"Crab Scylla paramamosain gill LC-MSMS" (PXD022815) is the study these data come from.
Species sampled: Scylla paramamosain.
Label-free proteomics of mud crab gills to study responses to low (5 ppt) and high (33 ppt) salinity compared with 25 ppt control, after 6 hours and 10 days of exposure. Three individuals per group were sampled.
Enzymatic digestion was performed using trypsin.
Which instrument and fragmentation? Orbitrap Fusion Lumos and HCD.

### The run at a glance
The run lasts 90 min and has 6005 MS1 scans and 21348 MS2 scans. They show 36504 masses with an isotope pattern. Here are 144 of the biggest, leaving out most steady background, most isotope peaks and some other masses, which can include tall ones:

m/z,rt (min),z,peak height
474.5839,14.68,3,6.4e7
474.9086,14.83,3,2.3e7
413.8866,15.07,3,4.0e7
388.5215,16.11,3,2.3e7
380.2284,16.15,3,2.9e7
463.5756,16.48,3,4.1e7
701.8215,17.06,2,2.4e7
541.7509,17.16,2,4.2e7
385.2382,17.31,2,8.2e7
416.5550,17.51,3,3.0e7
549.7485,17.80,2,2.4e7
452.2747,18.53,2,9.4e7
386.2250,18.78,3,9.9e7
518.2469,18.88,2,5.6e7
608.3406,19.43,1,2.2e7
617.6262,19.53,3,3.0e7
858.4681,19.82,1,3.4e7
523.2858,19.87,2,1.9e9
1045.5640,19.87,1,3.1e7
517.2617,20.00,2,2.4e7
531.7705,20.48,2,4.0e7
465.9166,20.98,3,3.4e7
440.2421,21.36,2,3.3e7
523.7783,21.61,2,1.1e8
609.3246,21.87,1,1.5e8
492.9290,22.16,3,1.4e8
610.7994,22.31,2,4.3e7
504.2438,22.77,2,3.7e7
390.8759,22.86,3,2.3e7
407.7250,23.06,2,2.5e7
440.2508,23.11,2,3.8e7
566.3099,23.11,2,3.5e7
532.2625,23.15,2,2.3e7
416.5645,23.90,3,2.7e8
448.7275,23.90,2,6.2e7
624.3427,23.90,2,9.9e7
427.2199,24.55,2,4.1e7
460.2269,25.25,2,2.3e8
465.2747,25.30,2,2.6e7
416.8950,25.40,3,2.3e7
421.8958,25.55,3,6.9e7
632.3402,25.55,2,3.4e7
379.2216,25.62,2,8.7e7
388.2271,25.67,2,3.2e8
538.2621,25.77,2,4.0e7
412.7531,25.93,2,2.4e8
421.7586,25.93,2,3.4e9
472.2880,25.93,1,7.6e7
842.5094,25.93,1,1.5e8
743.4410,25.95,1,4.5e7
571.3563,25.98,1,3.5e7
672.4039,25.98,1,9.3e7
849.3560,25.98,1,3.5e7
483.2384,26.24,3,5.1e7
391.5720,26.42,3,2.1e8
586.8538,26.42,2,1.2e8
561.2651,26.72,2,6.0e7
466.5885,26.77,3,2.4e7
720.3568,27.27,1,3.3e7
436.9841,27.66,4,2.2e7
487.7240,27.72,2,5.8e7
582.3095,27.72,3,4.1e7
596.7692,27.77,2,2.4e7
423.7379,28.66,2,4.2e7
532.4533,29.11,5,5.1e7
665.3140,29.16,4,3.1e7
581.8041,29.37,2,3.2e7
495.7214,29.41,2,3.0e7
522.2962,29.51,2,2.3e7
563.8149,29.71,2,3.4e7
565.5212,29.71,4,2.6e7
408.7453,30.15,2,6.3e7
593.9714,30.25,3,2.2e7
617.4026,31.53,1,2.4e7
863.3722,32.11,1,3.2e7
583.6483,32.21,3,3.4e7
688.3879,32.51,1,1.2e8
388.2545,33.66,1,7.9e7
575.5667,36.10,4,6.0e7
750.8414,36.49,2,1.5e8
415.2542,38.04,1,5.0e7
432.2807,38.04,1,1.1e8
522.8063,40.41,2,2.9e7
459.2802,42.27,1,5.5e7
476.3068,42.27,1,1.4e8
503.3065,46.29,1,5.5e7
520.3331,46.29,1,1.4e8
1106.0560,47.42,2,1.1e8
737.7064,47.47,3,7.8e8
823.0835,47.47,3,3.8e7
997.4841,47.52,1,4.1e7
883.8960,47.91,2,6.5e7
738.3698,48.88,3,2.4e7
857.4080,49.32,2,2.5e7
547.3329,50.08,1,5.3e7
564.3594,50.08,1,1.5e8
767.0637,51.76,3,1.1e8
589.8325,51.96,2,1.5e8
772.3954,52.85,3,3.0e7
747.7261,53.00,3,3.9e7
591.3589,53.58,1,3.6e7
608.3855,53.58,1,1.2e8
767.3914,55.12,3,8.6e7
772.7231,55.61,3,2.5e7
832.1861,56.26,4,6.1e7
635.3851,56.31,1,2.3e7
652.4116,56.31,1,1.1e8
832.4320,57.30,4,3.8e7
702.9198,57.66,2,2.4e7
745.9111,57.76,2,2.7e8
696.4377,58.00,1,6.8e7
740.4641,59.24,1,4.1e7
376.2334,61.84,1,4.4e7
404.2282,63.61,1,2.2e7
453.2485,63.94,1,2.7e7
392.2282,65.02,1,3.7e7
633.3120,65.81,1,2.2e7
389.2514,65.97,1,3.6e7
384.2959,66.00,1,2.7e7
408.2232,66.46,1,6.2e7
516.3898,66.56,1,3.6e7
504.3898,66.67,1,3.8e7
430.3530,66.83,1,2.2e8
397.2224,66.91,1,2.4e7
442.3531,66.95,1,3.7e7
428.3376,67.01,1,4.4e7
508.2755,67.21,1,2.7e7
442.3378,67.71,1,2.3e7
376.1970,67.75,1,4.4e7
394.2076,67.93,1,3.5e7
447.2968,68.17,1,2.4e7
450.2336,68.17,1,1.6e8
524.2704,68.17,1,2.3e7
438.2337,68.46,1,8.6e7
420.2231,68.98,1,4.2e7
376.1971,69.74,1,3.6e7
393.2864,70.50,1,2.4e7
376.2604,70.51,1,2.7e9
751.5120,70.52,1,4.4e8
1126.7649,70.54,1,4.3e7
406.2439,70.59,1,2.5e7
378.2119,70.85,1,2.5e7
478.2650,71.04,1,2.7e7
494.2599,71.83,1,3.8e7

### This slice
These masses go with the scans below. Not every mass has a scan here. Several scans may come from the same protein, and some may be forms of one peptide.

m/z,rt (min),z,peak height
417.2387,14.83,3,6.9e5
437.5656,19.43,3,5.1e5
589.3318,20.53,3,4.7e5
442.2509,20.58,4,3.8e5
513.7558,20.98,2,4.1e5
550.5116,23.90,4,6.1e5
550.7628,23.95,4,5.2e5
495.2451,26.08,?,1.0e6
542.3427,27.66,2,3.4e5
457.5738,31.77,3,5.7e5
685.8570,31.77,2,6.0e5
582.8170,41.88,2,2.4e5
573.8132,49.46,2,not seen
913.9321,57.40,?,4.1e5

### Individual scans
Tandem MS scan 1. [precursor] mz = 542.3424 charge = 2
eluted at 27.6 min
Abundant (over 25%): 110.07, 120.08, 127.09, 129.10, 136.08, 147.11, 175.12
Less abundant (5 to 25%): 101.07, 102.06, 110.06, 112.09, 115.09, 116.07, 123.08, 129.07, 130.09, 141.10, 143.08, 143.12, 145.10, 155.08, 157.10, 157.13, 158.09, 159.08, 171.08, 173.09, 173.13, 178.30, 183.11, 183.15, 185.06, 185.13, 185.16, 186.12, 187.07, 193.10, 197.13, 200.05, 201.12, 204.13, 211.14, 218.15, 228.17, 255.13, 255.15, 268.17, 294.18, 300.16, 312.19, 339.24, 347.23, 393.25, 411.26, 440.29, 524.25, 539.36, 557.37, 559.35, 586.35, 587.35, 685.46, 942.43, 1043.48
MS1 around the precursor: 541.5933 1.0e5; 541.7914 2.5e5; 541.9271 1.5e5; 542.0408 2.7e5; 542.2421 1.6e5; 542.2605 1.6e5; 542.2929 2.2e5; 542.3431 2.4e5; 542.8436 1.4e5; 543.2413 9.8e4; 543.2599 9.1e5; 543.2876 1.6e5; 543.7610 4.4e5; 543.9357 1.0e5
What it could be:
1. DALVKPITVK | 0.99
Source protein: Alpha-2-macroglobulin-like (O3P69_001001, A0AAW0UMV8)
Assignments:
129.10,y1-H2O
130.09,y1-NH3
147.11,y1
159.08,a2
187.07,b2
228.17,y2-H2O
300.16,b3
347.23,y3
539.36,y5-H2O
557.37,y5
685.46,y6

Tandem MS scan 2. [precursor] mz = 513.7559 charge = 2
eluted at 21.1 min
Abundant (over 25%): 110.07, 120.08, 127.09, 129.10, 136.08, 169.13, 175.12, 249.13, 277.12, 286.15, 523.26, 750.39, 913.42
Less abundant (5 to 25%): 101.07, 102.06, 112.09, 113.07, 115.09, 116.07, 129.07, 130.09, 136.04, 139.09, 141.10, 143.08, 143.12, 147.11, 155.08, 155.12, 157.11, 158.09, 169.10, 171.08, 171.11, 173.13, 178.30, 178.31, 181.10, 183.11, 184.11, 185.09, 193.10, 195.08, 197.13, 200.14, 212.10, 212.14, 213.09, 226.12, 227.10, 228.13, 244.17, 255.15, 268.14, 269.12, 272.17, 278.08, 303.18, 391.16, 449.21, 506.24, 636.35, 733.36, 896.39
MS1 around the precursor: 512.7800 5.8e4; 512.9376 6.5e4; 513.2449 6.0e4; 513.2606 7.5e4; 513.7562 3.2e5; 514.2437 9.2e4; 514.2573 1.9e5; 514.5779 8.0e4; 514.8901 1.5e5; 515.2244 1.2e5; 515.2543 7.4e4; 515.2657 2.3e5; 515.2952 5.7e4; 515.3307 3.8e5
What it could be:
1. LM(diox)NIGYQR | 0.90
Source protein: Alpha-2-macroglobulin-like (O3P69_001001, A0AAW0UMV8)
Assignments:
101.07,imm(Q)
112.09,imm(R-NH3)
136.08,imm(Y)
143.12,int IG-CO
157.11,y1-H2O
158.09,y1-NH3
171.11,int IG
175.12,y1
200.14,int NI-CO
228.13,int NI
249.13,a2
277.12,b2
278.08,int M(diox)N
286.15,y2-NH3
303.18,y2
391.16,b3
449.21,y3-NH3
506.24,y4-NH3
523.26,y4
636.35,y5
733.36,y6-NH3
750.39,y6
896.39,y7-NH3
913.42,y7

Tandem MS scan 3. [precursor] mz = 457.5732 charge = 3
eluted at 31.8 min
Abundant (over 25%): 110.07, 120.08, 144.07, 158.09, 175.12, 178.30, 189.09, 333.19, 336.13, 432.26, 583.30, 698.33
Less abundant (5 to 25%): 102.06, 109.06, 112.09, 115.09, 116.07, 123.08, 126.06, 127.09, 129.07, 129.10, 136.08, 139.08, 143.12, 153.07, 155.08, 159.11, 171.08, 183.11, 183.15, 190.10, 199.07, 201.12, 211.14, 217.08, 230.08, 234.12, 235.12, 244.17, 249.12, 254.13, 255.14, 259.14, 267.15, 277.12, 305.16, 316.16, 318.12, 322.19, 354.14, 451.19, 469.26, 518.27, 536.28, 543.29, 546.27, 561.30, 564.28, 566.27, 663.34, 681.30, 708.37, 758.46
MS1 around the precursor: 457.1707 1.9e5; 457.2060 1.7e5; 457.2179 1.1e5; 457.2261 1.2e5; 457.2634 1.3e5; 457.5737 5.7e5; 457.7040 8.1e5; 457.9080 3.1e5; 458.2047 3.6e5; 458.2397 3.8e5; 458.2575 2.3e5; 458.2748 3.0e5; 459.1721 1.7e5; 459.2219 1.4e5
What it could be:
1. ESHPIVFEVGTR | 0.99
Source protein: Tyrosinase copper-binding domain-containing protein (O3P69_020255, A0AAW0TNJ4)
Assignments:
102.06,a1
110.07,imm(H)
112.09,imm(R-NH3)
120.08,imm(F)
158.09,y1-NH3
175.12,y1
183.15,int PI-CO
189.09,a2
199.07,b2-H2O
211.14,int PI
217.08,b2
235.12,int HP
249.12,int FE-CO
259.14,y2-NH3
277.12,int FE
316.16,y3-NH3
333.19,y3
336.13,b3-H2O
354.14,b3
432.26,y4
451.19,b4
536.28,a5
543.29,y5-H2O
546.27,b5-H2O
561.30,y5
564.28,b5
663.34,b6
708.37,y6

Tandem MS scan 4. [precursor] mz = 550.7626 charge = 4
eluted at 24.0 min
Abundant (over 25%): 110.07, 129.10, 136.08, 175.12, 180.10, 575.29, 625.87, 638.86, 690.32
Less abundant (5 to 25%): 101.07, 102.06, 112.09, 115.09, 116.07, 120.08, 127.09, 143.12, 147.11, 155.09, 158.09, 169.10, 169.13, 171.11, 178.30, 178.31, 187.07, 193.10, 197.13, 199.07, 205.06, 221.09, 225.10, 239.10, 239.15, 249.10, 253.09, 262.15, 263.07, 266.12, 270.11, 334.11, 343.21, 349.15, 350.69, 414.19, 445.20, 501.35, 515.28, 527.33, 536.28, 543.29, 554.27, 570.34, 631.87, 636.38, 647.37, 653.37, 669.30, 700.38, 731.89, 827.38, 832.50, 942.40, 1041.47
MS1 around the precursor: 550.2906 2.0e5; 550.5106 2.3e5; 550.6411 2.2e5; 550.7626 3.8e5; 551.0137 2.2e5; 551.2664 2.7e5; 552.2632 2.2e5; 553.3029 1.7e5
What it could be:
1. IM(ox)DAIHQGYLVDHDGNQTR isolated at M+1 | 0.85
Source protein: Tyrosinase copper-binding domain-containing protein (O3P69_020255, A0AAW0TNJ4)
Assignments:
101.07,imm(Q)
110.07,imm(H)
112.09,imm(R-NH3)
136.08,imm(Y)
158.09,y1-NH3
175.12,y1
197.13,b2-CH4SO
334.11,int M(ox)DA
349.15,int QGY
414.19,y7++
575.29,y5
690.32,y6
827.38,y7
942.40,y8
1041.47,y9

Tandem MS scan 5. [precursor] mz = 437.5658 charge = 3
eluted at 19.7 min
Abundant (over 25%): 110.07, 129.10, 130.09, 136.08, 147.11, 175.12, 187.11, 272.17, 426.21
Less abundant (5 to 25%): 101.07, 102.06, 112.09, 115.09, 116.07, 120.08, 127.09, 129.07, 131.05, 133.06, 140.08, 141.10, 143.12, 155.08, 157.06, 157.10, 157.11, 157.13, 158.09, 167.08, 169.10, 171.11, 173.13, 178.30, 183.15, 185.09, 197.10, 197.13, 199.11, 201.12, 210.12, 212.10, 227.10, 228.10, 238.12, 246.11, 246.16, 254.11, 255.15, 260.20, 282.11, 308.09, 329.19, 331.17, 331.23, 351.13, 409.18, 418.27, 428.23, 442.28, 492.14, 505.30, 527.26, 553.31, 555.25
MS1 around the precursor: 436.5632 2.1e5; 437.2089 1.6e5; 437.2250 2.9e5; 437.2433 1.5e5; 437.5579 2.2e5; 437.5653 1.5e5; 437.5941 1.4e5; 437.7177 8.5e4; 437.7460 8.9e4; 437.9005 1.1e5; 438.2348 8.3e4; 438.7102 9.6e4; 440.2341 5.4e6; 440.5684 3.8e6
What it could be: no confident match

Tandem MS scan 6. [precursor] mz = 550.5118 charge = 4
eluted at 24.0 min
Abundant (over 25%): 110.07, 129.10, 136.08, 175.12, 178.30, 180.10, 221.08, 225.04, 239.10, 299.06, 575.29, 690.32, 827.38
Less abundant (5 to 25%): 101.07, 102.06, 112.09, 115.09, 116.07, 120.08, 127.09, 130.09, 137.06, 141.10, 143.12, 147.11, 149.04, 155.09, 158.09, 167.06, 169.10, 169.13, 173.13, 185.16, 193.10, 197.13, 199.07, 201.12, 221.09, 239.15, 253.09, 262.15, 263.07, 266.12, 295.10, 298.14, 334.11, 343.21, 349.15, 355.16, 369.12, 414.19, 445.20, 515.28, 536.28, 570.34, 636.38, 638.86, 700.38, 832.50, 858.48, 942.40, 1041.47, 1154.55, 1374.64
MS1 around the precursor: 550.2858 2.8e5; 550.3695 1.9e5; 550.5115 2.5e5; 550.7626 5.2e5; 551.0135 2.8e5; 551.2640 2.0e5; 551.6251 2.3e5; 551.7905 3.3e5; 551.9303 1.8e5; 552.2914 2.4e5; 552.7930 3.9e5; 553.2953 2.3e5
What it could be:
1. IM(ox)DAIHQGYLVDHDGNQTR | 0.90
Source protein: Tyrosinase copper-binding domain-containing protein (O3P69_020255, A0AAW0TNJ4)
Assignments:
101.07,imm(Q)
110.07,imm(H)
112.09,imm(R-NH3)
136.08,imm(Y)
158.09,y1-NH3
175.12,y1
197.13,b2-CH4SO
334.11,int M(ox)DA
349.15,int QGY
414.19,y7++
575.29,y5
690.32,y6
827.38,y7
942.40,y8
1041.47,y9
1154.55,y10
1374.64,y12

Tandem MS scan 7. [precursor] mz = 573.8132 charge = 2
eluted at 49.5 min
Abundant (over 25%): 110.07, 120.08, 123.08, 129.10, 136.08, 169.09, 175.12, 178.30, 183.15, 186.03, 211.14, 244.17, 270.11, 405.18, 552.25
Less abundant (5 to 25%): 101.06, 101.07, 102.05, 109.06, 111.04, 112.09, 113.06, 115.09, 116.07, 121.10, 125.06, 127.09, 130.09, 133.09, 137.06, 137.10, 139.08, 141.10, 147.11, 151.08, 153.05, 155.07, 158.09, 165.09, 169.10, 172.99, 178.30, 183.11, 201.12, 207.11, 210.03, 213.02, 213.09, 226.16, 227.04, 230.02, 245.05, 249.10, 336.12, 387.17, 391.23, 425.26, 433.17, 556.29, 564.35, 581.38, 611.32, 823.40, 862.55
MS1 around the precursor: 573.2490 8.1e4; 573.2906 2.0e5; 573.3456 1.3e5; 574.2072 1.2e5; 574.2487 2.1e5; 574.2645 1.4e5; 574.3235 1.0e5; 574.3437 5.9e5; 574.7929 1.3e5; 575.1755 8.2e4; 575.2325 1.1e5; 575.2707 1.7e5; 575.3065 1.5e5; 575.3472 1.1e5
What it could be:
1. IPIPDGYFPK | 0.90
Source protein: Tyrosinase copper-binding domain-containing protein (O3P69_020255, A0AAW0TNJ4)
Assignments:
120.08,imm(F)
129.10,y1-H2O
130.09,y1-NH3
136.08,imm(Y)
147.11,y1
183.15,a2
211.14,b2
226.16,y2-H2O
244.17,y2
270.11,int PDG
336.12,int DGY
391.23,y3
433.17,int PDGY
611.32,y5
823.40,y7

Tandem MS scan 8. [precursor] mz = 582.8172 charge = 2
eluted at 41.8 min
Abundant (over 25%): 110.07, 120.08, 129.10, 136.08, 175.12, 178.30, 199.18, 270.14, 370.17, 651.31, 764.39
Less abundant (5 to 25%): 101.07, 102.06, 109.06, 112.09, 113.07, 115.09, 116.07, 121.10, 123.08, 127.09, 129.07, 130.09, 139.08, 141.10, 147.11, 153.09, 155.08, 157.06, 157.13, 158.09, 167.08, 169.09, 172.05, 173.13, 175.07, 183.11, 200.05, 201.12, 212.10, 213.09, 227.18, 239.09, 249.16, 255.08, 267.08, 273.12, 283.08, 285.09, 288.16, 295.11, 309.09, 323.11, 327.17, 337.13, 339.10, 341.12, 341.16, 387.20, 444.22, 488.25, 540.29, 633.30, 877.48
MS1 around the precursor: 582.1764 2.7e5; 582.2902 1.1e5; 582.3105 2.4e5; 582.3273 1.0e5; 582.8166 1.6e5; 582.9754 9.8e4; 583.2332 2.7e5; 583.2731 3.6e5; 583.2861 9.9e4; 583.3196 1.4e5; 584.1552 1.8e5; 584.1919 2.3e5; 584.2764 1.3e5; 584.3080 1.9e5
What it could be:
1. SSLLIYTPDR | 0.99
Source protein: Alpha-2-macroglobulin-like (O3P69_001001, A0AAW0UMV8)
Assignments:
112.09,imm(R-NH3)
136.08,imm(Y)
157.06,b2-H2O
158.09,y1-NH3
173.13,int SL-CO
175.07,b2
175.12,y1
183.11,int SL-H2O
199.18,int LL-CO
201.12,int SL
213.09,int PD
227.18,int LL
270.14,b3-H2O
273.12,y2-NH3
288.16,b3
370.17,y3-NH3
387.20,y3
488.25,y4
633.30,y5-H2O
651.31,y5
764.39,y6
877.48,y7

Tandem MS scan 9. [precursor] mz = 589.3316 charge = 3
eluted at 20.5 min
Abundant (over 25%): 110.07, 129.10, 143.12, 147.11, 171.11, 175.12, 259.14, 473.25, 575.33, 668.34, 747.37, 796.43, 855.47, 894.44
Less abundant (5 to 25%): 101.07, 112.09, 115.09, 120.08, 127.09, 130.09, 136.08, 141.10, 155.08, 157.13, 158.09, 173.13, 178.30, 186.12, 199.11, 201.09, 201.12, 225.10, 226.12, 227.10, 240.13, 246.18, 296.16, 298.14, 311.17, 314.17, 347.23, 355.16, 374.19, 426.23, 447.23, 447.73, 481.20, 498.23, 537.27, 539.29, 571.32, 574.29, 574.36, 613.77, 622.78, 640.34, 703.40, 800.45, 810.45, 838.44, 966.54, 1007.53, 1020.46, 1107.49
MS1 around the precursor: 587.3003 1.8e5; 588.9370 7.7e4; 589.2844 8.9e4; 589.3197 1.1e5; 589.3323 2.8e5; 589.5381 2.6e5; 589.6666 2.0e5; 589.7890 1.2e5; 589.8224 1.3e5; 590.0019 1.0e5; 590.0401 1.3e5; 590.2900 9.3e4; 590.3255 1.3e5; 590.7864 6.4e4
What it could be:
1. AVPRDEIGKPEAGVTVK | 0.99
Source protein: RRM domain-containing protein (O3P69_019644, A0AAW0SY18)
Assignments:
112.09,imm(R-NH3)
129.10,y1-H2O
130.09,y1-NH3
143.12,a2
147.11,y1
171.11,b2
246.18,y2
298.14,int PEA
347.23,y3
355.16,int PEAG
426.23,int KPEA
498.23,int PRDE
539.29,b5
574.36,y6
640.34,a6
668.34,b6
703.40,y7
800.45,y8
810.45,b16++
838.44,b8
966.54,b9

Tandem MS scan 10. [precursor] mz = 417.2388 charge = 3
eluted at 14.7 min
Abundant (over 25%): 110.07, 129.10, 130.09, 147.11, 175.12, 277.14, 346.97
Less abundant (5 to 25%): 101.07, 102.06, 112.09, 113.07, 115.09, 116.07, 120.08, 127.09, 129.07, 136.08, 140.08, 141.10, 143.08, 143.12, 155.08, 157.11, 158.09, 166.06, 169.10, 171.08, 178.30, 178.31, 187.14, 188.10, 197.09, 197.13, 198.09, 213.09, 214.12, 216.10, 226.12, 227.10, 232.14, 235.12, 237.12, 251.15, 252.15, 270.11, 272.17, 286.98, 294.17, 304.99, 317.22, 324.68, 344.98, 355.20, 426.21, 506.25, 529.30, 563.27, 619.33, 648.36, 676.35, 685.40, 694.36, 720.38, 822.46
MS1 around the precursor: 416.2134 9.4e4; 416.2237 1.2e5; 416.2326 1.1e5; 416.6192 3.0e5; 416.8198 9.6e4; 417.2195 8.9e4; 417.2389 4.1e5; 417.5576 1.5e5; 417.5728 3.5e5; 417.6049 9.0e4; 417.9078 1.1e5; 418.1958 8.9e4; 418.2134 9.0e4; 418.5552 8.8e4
What it could be:
1. VNTLHRPDGLK | 0.99
Source protein: Large ribosomal subunit protein uL23 N-terminal domain-containing protein (O3P69_002228, A0AAW0V678)
Assignments:
110.07,imm(H)
112.09,imm(R-NH3)
129.10,y1-H2O
130.09,y1-NH3
147.11,y1
197.09,b2-NH3
214.12,b2
270.11,int PDG
317.22,y3
426.21,int RPDG
506.25,int HRPD
529.30,y5
685.40,y6
822.46,y7

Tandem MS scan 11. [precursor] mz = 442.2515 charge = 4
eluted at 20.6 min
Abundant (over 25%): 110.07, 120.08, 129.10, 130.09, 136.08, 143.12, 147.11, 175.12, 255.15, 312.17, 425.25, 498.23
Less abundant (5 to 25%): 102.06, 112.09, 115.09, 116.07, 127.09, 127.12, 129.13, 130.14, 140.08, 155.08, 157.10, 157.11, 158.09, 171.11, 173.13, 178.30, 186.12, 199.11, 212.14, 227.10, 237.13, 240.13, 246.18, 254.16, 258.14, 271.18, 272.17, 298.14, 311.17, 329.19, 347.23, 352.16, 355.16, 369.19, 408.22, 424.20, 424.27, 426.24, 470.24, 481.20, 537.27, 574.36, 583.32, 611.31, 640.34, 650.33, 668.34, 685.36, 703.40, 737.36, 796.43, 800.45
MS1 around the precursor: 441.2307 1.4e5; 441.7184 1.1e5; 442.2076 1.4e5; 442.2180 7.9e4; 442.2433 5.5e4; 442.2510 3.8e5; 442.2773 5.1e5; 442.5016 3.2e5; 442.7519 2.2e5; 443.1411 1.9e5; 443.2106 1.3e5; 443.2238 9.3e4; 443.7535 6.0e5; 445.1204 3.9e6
The same neutral mass as scan 9, at another charge and at about the same time. Recurring here: scan 9's b2, b6, y1, y2, y3, y6, y7 and y8.
What it could be:
1. AVPRDEIGKPEAGVTVK | 0.99
Source protein: RRM domain-containing protein (O3P69_019644, A0AAW0SY18)
Assignments:
102.06,imm(E)
112.09,imm(R-NH3)
129.10,y1-H2O
130.09,y1-NH3
143.12,a2
147.11,y1
171.11,b2
240.13,int GVT-H2O
246.18,y2
258.14,int GVT
298.14,int PEA
329.19,y10+++
347.23,y3
355.16,int PEAG
369.19,int PRD
424.27,b4
426.24,int KPEA
498.23,int PRDE
574.36,y6
640.34,a6
650.33,b6-H2O
668.34,b6
703.40,y7
800.45,y8

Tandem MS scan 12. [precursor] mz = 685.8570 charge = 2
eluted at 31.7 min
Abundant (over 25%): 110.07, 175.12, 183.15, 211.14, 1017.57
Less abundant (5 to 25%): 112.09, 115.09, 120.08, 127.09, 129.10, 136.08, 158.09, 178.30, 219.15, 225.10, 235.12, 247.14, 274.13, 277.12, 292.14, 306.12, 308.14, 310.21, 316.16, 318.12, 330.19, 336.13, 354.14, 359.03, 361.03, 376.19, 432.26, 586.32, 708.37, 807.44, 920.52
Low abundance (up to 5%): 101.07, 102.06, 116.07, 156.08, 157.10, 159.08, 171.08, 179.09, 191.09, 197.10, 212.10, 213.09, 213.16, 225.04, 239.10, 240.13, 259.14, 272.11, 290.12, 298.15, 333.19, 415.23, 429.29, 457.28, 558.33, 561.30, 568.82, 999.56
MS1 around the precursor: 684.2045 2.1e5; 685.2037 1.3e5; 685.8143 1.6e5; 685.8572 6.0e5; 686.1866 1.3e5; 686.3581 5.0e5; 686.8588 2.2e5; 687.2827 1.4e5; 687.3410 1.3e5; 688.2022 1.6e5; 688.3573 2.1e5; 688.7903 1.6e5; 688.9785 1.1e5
Same neutral mass as scan 3, in a different charge state and at about the same time. Shared peaks include that scan's b3, y1, y3, y4, y5 and y6.
What it could be:
1. ESHPIVFEVGTR | 0.99
Source protein: Tyrosinase copper-binding domain-containing protein (O3P69_020255, A0AAW0TNJ4)
Assignments:
102.06,a1
110.07,imm(H)
112.09,imm(R-NH3)
120.08,imm(F)
129.10,int VG-CO
157.10,int VG
158.09,y1-NH3
159.08,int GT
175.12,y1
183.15,int PI-CO
197.10,int SH-CO
211.14,int PI
213.16,int IV
219.15,int VF-CO
225.10,int SH
235.12,int HP
247.14,int VF
259.14,y2-NH3
277.12,int FE
310.21,int PIV
316.16,y3-NH3
333.19,y3
336.13,b3-H2O
354.14,b3
376.19,int VFE
415.23,y4-NH3
432.26,y4
457.28,int PIVF
561.30,y5
568.82,y10-H2O++
586.32,int PIVFE
708.37,y6
807.44,y7
920.52,y8
999.56,y9-H2O
1017.57,y9

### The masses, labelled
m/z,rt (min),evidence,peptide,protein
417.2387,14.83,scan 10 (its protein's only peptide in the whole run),VNTLHRPDGLK,Large ribosomal subunit protein uL23 N-terminal domain-containing protein (A0AAW0V678) (rests on one peptide)
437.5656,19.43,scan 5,not assigned,-
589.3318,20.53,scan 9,AVPRDEIGKPEAGVTVK,RRM domain-containing protein (A0AAW0SY18)
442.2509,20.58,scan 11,AVPRDEIGKPEAGVTVK,RRM domain-containing protein (A0AAW0SY18)
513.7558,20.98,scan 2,LM(diox)NIGYQR,Alpha-2-macroglobulin-like (A0AAW0UMV8)
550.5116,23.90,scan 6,IM(ox)DAIHQGYLVDHDGNQTR,Tyrosinase copper-binding domain-containing protein (A0AAW0TNJ4)
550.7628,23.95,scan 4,IM(ox)DAIHQGYLVDHDGNQTR isolated at M+1,Tyrosinase copper-binding domain-containing protein (A0AAW0TNJ4)
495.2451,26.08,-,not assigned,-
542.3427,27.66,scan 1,DALVKPITVK,Alpha-2-macroglobulin-like (A0AAW0UMV8)
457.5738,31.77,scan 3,ESHPIVFEVGTR,Tyrosinase copper-binding domain-containing protein (A0AAW0TNJ4)
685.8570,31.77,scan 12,ESHPIVFEVGTR,Tyrosinase copper-binding domain-containing protein (A0AAW0TNJ4)
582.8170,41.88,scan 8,SSLLIYTPDR,Alpha-2-macroglobulin-like (A0AAW0UMV8)
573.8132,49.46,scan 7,IPIPDGYFPK,Tyrosinase copper-binding domain-containing protein (A0AAW0TNJ4)
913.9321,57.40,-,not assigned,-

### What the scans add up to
- Scans 1, 2 and 8: 3 peptides of Alpha-2-macroglobulin-like (O3P69_001001, A0AAW0UMV8). These scans cover residues 438-447, 886-895 and 1000-1007 of its 1447 residues.
- Scans 3, 4, 6, 7 and 12: 3 peptides of Tyrosinase copper-binding domain-containing protein (O3P69_020255, A0AAW0TNJ4). These scans cover residues 80-91, 295-304 and 348-366 of its 730 residues.